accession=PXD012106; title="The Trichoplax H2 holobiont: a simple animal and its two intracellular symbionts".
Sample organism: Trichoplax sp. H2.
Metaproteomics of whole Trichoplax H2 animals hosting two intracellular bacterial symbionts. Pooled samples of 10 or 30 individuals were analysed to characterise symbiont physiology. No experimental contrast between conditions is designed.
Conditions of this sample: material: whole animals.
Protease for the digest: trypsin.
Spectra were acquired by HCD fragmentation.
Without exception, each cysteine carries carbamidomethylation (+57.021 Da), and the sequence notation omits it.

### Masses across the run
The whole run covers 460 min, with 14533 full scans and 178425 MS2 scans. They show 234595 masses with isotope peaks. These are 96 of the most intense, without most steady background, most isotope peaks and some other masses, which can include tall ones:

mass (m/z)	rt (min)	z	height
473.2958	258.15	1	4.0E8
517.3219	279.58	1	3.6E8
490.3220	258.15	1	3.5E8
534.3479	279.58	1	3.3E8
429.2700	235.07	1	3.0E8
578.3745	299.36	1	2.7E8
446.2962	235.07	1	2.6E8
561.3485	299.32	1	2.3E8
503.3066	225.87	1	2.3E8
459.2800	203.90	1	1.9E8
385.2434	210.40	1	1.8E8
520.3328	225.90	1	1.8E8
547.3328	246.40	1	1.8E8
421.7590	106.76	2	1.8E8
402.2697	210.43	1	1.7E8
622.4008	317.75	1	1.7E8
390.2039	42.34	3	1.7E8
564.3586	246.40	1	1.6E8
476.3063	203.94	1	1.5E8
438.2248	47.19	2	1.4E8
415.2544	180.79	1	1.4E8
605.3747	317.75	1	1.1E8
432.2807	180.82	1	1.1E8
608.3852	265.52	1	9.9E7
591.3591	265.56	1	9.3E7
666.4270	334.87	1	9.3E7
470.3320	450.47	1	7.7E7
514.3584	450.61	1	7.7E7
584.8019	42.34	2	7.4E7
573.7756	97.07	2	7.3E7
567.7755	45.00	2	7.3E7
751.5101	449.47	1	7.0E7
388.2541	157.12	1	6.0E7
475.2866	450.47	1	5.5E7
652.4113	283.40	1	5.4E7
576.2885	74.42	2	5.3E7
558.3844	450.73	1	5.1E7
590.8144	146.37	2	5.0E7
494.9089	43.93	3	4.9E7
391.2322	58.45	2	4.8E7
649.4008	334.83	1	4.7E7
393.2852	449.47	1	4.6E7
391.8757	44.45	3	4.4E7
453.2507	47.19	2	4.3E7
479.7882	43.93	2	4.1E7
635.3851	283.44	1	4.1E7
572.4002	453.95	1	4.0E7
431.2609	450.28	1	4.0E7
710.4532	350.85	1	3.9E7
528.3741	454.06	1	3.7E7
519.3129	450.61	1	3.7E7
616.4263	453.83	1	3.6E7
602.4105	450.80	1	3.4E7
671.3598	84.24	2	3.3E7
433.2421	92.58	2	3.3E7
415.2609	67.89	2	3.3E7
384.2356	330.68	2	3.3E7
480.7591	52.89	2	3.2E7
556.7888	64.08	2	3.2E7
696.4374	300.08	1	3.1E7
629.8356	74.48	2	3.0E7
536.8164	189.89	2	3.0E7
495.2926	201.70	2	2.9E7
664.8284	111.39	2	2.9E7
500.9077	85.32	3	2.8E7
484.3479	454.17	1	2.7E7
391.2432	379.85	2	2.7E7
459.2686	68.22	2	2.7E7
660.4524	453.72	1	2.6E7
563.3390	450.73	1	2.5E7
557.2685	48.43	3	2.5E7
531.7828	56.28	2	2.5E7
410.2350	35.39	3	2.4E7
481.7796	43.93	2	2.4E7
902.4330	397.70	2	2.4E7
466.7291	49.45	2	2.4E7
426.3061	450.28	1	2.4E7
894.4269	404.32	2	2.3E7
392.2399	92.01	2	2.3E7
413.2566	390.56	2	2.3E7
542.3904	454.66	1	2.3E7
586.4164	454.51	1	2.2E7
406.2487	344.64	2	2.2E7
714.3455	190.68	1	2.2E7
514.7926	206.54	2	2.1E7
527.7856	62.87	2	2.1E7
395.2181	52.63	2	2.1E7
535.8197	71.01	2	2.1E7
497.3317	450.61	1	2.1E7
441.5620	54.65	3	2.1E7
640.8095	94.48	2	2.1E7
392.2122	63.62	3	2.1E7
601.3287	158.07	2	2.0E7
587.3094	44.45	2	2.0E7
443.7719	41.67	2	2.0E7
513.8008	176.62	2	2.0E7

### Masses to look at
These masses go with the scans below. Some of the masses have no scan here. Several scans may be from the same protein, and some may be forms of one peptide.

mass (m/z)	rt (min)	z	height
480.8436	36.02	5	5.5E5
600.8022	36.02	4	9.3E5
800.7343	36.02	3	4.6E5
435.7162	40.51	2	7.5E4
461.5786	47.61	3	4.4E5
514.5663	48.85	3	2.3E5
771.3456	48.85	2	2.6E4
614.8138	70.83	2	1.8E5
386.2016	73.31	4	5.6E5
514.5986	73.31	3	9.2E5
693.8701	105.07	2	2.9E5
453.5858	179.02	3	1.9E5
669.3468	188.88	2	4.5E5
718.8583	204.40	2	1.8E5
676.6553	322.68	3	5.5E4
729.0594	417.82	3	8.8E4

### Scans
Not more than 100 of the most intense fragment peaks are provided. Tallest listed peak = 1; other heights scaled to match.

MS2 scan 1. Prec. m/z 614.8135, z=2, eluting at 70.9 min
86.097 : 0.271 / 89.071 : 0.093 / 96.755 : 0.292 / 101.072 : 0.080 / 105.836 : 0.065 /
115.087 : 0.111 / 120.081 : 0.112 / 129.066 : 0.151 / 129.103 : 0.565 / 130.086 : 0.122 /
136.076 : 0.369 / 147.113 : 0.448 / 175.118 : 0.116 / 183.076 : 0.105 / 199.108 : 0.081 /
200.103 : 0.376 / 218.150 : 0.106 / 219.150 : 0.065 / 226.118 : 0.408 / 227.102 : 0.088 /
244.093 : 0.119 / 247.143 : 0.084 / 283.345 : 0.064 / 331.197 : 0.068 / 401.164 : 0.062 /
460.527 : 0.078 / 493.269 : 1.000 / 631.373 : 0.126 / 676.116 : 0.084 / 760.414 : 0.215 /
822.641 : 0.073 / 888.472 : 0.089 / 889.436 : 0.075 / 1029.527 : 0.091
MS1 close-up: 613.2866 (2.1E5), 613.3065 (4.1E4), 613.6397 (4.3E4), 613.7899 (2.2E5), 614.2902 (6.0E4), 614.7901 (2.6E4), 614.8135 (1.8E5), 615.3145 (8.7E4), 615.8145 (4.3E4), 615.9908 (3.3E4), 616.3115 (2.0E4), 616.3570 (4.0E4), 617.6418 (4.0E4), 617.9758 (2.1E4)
Peaks accounted for:
m/z 147.113: y1 +K
m/z 218.150: y2 +A
m/z 631.373: y6
m/z 760.414: y7 +E
m/z 888.472: y8 +Q
m/z 493.269: y9 2+ +P
m/z 129.066: b2 +AG
m/z 244.093: b3 +D
m/z 129.103: y1-H2O
m/z 130.086: y1-NH3
m/z 101.072: a2
m/z 226.118: internal PQ
m/z 86.097: L/I immonium
First choice: AGDPQEVNSIAK
Conf.: confident, 98%
Could also be: -
Source protein: Fatty acid synthase (TRIADDRAFT_34034, B3SDM5, Trichoplax adhaerens)

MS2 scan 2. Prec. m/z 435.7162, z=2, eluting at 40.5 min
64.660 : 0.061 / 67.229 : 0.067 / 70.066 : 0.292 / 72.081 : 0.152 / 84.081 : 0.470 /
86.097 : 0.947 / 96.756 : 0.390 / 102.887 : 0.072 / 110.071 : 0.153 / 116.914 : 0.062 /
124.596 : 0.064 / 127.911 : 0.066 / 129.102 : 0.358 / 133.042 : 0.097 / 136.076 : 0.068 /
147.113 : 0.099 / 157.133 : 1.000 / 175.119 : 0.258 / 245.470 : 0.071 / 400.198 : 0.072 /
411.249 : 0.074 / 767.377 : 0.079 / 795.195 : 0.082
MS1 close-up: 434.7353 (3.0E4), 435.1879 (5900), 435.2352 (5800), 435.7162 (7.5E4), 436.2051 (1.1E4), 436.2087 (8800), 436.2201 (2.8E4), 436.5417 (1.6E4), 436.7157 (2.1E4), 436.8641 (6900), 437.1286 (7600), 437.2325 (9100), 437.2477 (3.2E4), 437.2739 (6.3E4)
Peaks accounted for: none made
First choice: none found

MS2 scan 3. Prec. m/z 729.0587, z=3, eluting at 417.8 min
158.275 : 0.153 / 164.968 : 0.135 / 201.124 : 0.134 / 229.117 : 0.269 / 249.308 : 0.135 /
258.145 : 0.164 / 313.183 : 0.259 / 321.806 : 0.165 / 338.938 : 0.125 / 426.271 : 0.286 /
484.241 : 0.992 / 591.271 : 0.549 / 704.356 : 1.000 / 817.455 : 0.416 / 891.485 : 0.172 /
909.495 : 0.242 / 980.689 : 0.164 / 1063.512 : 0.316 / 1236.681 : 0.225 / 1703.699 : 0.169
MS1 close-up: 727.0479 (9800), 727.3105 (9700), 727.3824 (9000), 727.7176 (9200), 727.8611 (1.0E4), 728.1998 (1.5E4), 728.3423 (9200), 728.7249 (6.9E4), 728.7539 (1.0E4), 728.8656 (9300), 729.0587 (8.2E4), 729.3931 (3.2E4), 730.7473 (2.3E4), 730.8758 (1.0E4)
Peaks accounted for:
m/z 591.271: y5
m/z 704.356: y6 +L
m/z 817.455: y7 +L
m/z 1063.512: y9 +DM
m/z 313.183: b3 +QAL
m/z 426.271: b4 +L
m/z 909.495: b9
m/z 1236.681: b12 +VLD
m/z 258.145: y2-H2O
m/z 891.485: b9-H2O
m/z 201.124: internal LD-CO
m/z 229.117: internal LD
m/z 484.241: internal PTGLD
First choice: QALLPTGLDVLDMLLNSNEK as its M+1 isotope
Conf.: fairly confident, 90%
Could also be: -
Source protein: Fatty acid synthase (TRIADDRAFT_34034, B3SDM5, Trichoplax adhaerens)

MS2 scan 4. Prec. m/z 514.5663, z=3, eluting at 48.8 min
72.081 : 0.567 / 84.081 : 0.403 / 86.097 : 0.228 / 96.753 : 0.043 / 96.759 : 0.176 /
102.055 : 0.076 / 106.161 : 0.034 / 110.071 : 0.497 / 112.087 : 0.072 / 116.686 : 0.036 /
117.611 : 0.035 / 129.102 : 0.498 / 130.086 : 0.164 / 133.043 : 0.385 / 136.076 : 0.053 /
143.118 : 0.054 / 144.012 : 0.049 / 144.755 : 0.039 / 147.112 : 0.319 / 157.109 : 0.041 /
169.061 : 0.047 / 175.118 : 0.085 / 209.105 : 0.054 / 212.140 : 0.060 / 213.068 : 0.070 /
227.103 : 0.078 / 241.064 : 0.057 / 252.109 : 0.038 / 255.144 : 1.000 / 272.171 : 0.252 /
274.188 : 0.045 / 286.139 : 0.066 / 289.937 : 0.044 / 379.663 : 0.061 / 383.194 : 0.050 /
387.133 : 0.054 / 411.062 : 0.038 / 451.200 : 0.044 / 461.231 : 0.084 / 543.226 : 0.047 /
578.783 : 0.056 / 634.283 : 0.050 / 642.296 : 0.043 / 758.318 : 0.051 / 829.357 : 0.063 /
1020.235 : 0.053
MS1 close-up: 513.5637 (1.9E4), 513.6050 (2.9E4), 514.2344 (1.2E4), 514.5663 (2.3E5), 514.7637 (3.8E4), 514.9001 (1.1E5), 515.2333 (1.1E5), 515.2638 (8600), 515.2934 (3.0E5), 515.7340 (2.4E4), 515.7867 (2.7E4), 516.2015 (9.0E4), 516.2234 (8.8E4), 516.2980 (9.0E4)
Peaks accounted for:
m/z 147.112: y1 +K
m/z 461.231: y4 +NAE
m/z 758.318: y6 +CH
m/z 379.663: y6 2+
m/z 829.357: y7 +A
m/z 387.133: b3 +CPE
m/z 543.226: b5 +GV
m/z 642.296: b6 +V
m/z 129.102: y1-H2O
m/z 130.086: y1-NH3
m/z 634.283: y12-NH3 2+
m/z 133.043: a1
m/z 286.139: internal EGV
m/z 383.194: internal PEGV
m/z 72.081: V immonium
m/z 84.081: K-NH3 immonium
m/z 102.055: E immonium
m/z 110.071: H immonium
First choice: CPEGVVAACHNAEK
Conf.: confident, 99%
Could also be: -
Source protein: Fatty acid synthase (TRIADDRAFT_34034, B3SDM5, Trichoplax adhaerens)

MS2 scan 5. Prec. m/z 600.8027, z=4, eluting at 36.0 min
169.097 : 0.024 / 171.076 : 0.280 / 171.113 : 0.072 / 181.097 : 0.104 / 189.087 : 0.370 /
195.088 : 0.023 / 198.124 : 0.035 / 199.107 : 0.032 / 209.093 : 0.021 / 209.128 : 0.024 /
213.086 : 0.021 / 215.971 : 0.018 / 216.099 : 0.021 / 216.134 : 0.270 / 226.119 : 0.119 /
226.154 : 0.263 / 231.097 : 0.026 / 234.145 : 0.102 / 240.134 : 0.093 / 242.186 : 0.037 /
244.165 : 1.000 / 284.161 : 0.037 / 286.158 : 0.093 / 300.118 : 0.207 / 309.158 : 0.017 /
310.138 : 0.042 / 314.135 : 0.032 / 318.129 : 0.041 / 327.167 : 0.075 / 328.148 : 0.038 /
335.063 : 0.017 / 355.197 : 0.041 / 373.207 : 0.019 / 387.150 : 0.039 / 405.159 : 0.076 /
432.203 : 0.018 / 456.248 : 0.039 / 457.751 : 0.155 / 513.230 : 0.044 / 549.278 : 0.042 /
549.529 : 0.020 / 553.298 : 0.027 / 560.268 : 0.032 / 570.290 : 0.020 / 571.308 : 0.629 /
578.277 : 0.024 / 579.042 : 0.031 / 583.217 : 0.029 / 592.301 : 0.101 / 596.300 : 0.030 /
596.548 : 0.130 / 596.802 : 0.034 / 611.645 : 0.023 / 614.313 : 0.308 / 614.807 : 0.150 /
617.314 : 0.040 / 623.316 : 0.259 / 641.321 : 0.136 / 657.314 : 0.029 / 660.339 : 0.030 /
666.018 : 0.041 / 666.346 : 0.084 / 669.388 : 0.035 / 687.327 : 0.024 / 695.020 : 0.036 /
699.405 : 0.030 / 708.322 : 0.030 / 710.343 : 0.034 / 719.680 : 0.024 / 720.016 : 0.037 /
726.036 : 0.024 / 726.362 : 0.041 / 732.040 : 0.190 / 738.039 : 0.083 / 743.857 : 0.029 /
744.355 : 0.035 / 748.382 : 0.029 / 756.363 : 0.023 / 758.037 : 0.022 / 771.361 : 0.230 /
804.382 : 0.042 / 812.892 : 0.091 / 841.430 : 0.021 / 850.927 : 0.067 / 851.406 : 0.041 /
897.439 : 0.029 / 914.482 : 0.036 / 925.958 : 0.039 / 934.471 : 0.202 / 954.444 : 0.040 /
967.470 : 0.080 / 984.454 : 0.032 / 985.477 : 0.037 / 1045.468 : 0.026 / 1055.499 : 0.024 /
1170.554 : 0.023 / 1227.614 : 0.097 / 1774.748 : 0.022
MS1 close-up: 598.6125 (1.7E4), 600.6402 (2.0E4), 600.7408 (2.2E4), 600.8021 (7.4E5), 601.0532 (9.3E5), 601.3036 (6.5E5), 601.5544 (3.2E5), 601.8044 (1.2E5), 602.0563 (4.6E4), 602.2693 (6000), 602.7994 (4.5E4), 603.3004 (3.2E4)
Peaks accounted for:
m/z 244.165: y2 +PK
m/z 373.207: y3 +E
m/z 571.308: y5 +PT
m/z 286.158: y5 2+
m/z 699.405: y6 +K
m/z 914.482: y8 +TN
m/z 457.751: y8 2+
m/z 1227.614: y11 +PTD
m/z 614.313: y11 2+
m/z 934.471: y17 2+
m/z 623.316: y17 3+
m/z 666.018: y18 3+ +K
m/z 695.020: y19 3+ +S
m/z 738.039: y20 3+ +E
m/z 579.042: y21 4+ +T
m/z 189.087: b2 +ST
m/z 318.129: b3 +E
m/z 405.159: b4 +S
m/z 1045.468: b10
m/z 743.857: b14 2+
m/z 851.406: b16 2+ +TN
m/z 719.680: b20 3+
m/z 226.154: y2-H2O
m/z 355.197: y3-H2O
m/z 456.248: y4-H2O
m/z 553.298: y5-H2O
m/z 841.430: y15-H2O 2+
m/z 925.958: y17-NH3 2+
m/z 171.076: b2-H2O
m/z 300.118: b3-H2O
m/z 387.150: b4-H2O
m/z 771.361: b8-NH3
m/z 578.277: b11-H2O 2+
m/z 596.300: parent-H2O 4+
m/z 596.548: parent-NH3 4+
m/z 169.097: internal PA
m/z 171.113: internal PT-CO
m/z 181.097: internal PT-H2O
m/z 198.124: internal SK-H2O
m/z 199.107: internal PT
m/z 213.086: internal TE-H2O
m/z 216.099: internal SQ
m/z 216.134: internal SK
m/z 231.097: internal TE
m/z 310.138: internal PTE-H2O
m/z 314.135: internal PTD
m/z 328.148: internal PTE
m/z 513.230: internal PASQE
m/z 641.321: internal PASQEK
m/z 657.314: internal PTDTNK
m/z 596.802: parent-NH3 4+ isotope
m/z 720.016: b20 3+ isotope
m/z 744.355: b14 2+ isotope
First choice: STESKPASQEKPTDTNKPTEPK
Conf.: confident, 99%
Could also be: -
Source protein: Letm1 RBD domain-containing protein (TRIADDRAFT_63756, B3RS84, Trichoplax adhaerens)

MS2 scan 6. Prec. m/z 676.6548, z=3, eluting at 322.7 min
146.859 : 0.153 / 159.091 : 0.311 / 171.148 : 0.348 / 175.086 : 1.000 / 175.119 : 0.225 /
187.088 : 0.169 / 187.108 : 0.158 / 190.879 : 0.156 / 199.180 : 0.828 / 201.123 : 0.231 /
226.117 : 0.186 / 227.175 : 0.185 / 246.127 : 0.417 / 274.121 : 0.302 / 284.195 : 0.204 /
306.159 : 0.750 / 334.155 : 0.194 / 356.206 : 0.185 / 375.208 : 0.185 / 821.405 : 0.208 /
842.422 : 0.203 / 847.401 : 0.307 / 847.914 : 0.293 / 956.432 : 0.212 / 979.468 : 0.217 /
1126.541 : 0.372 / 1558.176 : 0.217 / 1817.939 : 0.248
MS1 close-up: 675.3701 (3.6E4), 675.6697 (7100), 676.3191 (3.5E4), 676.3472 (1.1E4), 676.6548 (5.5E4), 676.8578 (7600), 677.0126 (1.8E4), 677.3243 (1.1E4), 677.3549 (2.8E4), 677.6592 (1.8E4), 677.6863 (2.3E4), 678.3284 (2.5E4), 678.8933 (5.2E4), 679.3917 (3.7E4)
Peaks accounted for: none made
First choice: unassigned

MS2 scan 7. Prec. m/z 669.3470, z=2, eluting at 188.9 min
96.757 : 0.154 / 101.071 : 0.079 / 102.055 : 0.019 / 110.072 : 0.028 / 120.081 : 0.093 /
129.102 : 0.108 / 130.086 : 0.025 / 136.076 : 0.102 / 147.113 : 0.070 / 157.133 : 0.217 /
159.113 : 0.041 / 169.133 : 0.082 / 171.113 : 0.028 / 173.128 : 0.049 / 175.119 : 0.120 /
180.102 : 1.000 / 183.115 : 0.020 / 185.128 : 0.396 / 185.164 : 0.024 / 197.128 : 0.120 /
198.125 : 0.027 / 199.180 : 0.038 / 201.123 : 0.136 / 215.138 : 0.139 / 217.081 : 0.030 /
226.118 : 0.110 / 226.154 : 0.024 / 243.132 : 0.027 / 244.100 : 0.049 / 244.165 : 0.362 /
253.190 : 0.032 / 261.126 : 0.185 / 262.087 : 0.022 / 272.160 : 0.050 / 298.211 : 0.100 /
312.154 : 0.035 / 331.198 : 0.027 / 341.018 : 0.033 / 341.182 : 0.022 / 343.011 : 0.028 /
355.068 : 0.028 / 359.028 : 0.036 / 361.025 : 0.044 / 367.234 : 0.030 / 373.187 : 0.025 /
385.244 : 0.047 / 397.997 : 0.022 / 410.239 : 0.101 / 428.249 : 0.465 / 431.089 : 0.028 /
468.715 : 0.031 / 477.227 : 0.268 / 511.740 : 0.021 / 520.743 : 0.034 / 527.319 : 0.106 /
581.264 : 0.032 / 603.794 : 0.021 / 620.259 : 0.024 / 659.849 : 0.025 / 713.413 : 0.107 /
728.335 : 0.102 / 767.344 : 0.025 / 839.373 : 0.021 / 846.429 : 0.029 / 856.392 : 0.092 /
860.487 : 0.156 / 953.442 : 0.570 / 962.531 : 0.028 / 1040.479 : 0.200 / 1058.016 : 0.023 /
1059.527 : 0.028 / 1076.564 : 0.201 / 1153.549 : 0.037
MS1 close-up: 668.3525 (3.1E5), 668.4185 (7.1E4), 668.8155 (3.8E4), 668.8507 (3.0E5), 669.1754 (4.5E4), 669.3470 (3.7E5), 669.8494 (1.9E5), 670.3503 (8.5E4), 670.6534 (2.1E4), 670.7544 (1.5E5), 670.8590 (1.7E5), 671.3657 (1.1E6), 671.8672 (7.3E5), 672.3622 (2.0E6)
Peaks accounted for:
m/z 175.119: y1 +R
m/z 581.264: y4 +YNE
m/z 728.335: y5 +F
m/z 856.392: y6 +Q
m/z 953.442: y7 +P
m/z 477.227: y7 2+
m/z 1040.479: y8 +S
m/z 520.743: y8 2+
m/z 185.128: b2 +LA
m/z 298.211: b3 +L
m/z 385.244: b4 +S
m/z 839.373: y6-NH3
m/z 468.715: y7-NH3 2+
m/z 511.740: y8-H2O 2+
m/z 603.794: y10-H2O 2+
m/z 367.234: b4-H2O
m/z 157.133: a2
m/z 272.160: internal ALS
m/z 373.187: internal PQF
m/z 101.071: Q immonium
m/z 102.055: E immonium
m/z 120.081: F immonium
m/z 136.076: Y immonium
First choice: LALSPQFYNER
Conf.: confident, 99%
Could also be: -
Source protein: Letm1 RBD domain-containing protein (TRIADDRAFT_63756, B3RS84, Trichoplax adhaerens)
Probable co-eluting peptide: IM(ox)NTFSVVPSPK, 2+, precursor 668.35. Ions: y1 147.113, y2 244.165, b2 261.126, y3 331.198, y4 428.249, y5 527.319, y7 713.413, y8 860.487

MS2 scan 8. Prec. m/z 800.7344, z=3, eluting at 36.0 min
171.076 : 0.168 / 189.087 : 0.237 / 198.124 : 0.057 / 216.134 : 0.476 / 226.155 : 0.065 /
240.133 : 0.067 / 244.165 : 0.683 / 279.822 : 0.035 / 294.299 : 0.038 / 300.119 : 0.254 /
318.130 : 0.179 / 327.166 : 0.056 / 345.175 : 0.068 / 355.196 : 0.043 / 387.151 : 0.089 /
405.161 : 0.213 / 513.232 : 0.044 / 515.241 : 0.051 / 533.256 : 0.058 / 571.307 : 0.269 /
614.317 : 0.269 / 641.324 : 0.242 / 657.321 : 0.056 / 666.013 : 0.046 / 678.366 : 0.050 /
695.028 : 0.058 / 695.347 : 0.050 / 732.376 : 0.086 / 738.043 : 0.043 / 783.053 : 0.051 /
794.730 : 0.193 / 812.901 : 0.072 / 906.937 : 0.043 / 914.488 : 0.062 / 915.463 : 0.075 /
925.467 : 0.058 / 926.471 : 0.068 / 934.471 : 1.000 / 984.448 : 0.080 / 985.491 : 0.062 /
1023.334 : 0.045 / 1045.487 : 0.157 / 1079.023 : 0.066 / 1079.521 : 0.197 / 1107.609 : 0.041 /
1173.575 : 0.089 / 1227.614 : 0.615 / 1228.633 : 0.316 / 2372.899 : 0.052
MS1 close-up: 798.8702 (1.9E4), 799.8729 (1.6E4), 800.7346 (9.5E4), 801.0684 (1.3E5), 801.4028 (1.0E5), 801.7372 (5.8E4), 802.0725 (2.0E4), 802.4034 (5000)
The same neutral mass as scan 5, at another charge and at about the same time. Shared peaks include that scan's y2, y5, y8, y11, y11 2+, y17 2+, y19 3+ and y20 3+.
Peaks accounted for:
m/z 244.165: y2 +PK
m/z 571.307: y5 +PTE
m/z 914.488: y8 +TNK
m/z 1227.614: y11 +PTD
m/z 614.317: y11 2+
m/z 678.366: y12 2+ +K
m/z 934.471: y17 2+
m/z 695.028: y19 3+ +SK
m/z 738.043: y20 3+ +E
m/z 189.087: b2 +ST
m/z 318.130: b3 +E
m/z 405.161: b4 +S
m/z 533.256: b5 +K
m/z 1045.487: b10
m/z 1173.575: b11 +K
m/z 915.463: b17 2+
m/z 1079.023: b20 2+ +PTE
m/z 226.155: y2-H2O
m/z 355.196: y3-H2O
m/z 925.467: y17-H2O 2+
m/z 171.076: b2-H2O
m/z 300.119: b3-H2O
m/z 387.151: b4-H2O
m/z 515.241: b5-H2O
m/z 906.937: b17-NH3 2+
m/z 794.730: parent-H2O 3+
m/z 198.124: internal SK-H2O
m/z 216.134: internal SK
m/z 327.166: internal ESK-H2O
m/z 345.175: internal ESK
m/z 513.232: internal PASQE
m/z 641.324: internal PASQEK
m/z 657.321: internal PTDTNK
First choice: STESKPASQEKPTDTNKPTEPK
Conf.: fairly confident, 90%
Could also be: -
Source protein: Letm1 RBD domain-containing protein (TRIADDRAFT_63756, B3RS84, Trichoplax adhaerens)

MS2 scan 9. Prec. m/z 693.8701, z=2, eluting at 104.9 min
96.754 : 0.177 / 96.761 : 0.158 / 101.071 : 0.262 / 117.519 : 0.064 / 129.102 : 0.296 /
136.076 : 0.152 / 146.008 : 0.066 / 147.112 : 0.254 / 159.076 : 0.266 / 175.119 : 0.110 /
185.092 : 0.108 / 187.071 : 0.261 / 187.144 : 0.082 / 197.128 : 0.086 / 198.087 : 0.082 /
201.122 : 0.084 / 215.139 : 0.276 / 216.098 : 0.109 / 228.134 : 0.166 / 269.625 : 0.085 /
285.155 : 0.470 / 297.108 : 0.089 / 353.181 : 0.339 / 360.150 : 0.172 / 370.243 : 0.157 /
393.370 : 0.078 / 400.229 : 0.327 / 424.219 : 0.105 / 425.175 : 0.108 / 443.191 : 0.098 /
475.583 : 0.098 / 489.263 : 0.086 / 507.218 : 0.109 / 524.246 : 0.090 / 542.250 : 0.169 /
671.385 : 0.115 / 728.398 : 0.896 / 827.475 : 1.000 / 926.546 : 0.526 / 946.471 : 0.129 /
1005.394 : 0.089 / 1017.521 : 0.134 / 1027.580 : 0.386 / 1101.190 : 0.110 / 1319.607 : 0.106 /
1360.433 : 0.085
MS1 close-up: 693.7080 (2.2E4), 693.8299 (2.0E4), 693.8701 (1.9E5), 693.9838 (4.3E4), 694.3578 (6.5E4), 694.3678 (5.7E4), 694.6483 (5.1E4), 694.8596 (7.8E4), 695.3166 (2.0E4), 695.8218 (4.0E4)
Peaks accounted for:
m/z 175.119: y1 +R
m/z 400.229: y3 +PQ
m/z 671.385: y6 +GTL
m/z 728.398: y7 +G
m/z 827.475: y8 +V
m/z 926.546: y9 +V
m/z 1027.580: y10 +T
m/z 360.150: b4
m/z 443.191: b5-H2O
m/z 542.250: b6-H2O
m/z 159.076: internal GT
m/z 187.144: internal TL-CO
m/z 197.128: internal TL-H2O
m/z 198.087: internal NT-H2O
m/z 201.122: internal TV
m/z 215.139: internal TL
m/z 216.098: internal NT
m/z 101.071: Q immonium
First choice: GSNTTVVGGTLPQR
Conf.: confident, 99%
Could also be: -
Source protein: Fatty acid synthase (TRIADDRAFT_34034, B3SDM5, Trichoplax adhaerens)

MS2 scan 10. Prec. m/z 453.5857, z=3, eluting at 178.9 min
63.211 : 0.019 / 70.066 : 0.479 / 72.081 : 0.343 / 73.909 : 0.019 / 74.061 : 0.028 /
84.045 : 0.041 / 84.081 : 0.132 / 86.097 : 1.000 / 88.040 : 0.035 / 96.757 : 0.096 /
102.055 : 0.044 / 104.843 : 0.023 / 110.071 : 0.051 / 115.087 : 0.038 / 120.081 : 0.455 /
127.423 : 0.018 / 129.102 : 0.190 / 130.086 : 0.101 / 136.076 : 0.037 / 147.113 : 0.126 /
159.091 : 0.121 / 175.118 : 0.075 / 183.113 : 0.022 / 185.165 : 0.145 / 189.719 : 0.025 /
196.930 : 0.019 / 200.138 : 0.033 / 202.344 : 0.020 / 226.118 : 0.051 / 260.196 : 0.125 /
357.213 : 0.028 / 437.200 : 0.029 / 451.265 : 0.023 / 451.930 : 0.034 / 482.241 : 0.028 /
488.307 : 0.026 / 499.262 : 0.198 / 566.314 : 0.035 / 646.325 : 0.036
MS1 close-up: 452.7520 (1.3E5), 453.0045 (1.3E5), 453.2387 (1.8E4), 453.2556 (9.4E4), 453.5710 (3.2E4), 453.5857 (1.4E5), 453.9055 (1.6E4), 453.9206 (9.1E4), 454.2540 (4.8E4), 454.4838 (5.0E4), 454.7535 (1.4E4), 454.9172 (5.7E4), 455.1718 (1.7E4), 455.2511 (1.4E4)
Peaks accounted for:
m/z 147.113: y1 +K
m/z 74.061: y1 2+
m/z 260.196: y2 +I
m/z 488.307: y4 +LD
m/z 357.213: y6 2+ +PQ
m/z 499.262: b4
m/z 646.325: b5 +F
m/z 129.102: y1-H2O
m/z 130.086: y1-NH3
m/z 482.241: b4-NH3
m/z 226.118: internal PQ
m/z 70.066: P immonium
m/z 72.081: V immonium
m/z 84.045: Q-NH3 immonium
m/z 84.081: K-NH3 immonium
m/z 86.097: L/I immonium
m/z 88.040: D immonium
m/z 120.081: F immonium
First choice: QRVDFPQLDIK
Conf.: confident, 98%
Could also be: -
Source protein: Letm1 RBD domain-containing protein (TRIADDRAFT_63756, B3RS84, Trichoplax adhaerens)

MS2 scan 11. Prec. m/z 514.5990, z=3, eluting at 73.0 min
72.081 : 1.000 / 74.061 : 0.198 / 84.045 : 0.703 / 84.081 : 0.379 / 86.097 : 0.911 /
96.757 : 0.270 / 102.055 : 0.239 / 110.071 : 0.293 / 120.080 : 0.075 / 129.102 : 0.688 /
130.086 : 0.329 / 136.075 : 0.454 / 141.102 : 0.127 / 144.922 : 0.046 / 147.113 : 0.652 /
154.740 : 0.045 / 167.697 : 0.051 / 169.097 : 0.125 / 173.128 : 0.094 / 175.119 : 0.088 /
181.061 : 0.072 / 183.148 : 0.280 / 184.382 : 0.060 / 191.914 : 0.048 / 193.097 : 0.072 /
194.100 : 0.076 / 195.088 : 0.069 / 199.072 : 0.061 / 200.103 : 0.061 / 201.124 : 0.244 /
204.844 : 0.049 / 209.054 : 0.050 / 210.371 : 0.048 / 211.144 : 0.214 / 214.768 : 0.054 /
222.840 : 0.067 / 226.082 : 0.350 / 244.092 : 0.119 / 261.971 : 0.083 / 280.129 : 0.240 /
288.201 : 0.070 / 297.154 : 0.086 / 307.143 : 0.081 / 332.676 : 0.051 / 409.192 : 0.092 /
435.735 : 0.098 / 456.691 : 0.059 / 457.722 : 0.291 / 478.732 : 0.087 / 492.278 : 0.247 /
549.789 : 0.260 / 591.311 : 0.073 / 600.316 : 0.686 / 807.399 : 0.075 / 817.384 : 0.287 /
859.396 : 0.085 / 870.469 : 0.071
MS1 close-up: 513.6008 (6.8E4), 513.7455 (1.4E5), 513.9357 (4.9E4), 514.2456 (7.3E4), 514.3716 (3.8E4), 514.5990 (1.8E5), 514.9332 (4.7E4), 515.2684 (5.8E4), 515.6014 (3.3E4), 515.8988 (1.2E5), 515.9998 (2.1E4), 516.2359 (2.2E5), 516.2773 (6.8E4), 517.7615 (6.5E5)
Peaks accounted for:
m/z 147.113: y1 +K
m/z 74.061: y1 2+
m/z 870.469: y7
m/z 435.735: y7 2+
m/z 492.278: y8 2+ +L
m/z 549.789: y9 2+ +D
m/z 600.316: y10 2+ +T
m/z 244.092: b2 +EN
m/z 129.102: y1-H2O
m/z 130.086: y1-NH3
m/z 591.311: y10-H2O 2+
m/z 226.082: b2-H2O
m/z 102.055: a1
m/z 173.128: internal VT-CO
m/z 201.124: internal VT
m/z 72.081: V immonium
m/z 84.045: E-H2O immonium
m/z 84.081: K-NH3 immonium
m/z 86.097: L/I immonium
m/z 110.071: H immonium
First choice: ENVTDLSHKELEK
Conf.: confident, 99%
Could also be: -
Source protein: Letm1 RBD domain-containing protein (TRIADDRAFT_63756, B3RS84, Trichoplax adhaerens)

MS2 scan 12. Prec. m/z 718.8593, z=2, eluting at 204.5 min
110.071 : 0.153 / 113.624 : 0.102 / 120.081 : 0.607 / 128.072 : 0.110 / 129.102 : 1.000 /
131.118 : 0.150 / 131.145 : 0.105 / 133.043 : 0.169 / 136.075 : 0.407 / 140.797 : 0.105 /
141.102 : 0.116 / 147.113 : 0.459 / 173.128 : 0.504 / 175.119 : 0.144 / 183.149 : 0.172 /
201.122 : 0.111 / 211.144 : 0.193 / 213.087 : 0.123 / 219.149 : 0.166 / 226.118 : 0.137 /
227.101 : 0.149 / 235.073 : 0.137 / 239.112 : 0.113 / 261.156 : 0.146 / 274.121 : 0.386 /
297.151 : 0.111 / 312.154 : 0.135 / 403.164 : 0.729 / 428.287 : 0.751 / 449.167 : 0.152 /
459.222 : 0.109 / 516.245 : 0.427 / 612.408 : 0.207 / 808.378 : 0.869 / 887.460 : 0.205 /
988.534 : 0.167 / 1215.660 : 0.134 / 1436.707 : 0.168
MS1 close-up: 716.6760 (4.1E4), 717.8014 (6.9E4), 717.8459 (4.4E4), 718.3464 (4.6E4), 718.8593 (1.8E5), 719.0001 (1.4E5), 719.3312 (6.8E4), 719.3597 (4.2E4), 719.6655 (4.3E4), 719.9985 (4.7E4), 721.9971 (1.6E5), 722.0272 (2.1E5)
Peaks accounted for:
m/z 147.113: y1 +K
m/z 808.378: y7
m/z 274.121: b2 +IC
m/z 403.164: b3 +E
m/z 516.245: b4 +L
m/z 129.102: y1-H2O
m/z 1436.707: parent
m/z 120.081: F immonium
m/z 133.043: C(cam) immonium
First choice: ICELIPDNTFSK
Conf.: fairly confident, 90%
Could also be: -
Source protein: Fatty acid synthase (TRIADDRAFT_34034, B3SDM5, Trichoplax adhaerens)

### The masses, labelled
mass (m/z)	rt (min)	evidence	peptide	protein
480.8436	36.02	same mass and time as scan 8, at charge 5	STESKPASQEKPTDTNKPTEPK	Letm1 RBD domain-containing protein (B3RS84)
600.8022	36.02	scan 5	STESKPASQEKPTDTNKPTEPK	Letm1 RBD domain-containing protein (B3RS84)
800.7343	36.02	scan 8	STESKPASQEKPTDTNKPTEPK	Letm1 RBD domain-containing protein (B3RS84)
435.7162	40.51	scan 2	unlabelled	-
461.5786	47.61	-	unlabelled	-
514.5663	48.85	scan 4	CPEGVVAACHNAEK	Fatty acid synthase (B3SDM5)
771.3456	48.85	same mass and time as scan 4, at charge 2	CPEGVVAACHNAEK	Fatty acid synthase (B3SDM5)
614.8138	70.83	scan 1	AGDPQEVNSIAK	Fatty acid synthase (B3SDM5)
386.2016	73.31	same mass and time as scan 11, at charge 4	ENVTDLSHKELEK	Letm1 RBD domain-containing protein (B3RS84)
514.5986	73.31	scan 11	ENVTDLSHKELEK	Letm1 RBD domain-containing protein (B3RS84)
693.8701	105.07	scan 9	GSNTTVVGGTLPQR	Fatty acid synthase (B3SDM5)
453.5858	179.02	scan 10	QRVDFPQLDIK	Letm1 RBD domain-containing protein (B3RS84)
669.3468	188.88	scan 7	LALSPQFYNER	Letm1 RBD domain-containing protein (B3RS84)
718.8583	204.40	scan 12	ICELIPDNTFSK	Fatty acid synthase (B3SDM5)
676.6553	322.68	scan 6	unlabelled	-
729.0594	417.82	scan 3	QALLPTGLDVLDMLLNSNEK as its M+1 isotope	Fatty acid synthase (B3SDM5)

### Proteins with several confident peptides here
- Scans 1, 3, 4, 9 and 12: 5 peptides of Fatty acid synthase (TRIADDRAFT_34034, B3SDM5, Trichoplax adhaerens). These scans cover residues 303-314, 534-553, 643-656, 1207-1218 and 2100-2113 of its 2531 residues.
- Scans 5, 7, 8, 10 and 11: 4 peptides of Letm1 RBD domain-containing protein (TRIADDRAFT_63756, B3RS84, Trichoplax adhaerens). These scans cover residues 78-99, 191-212 and 316-328 of its 382 residues.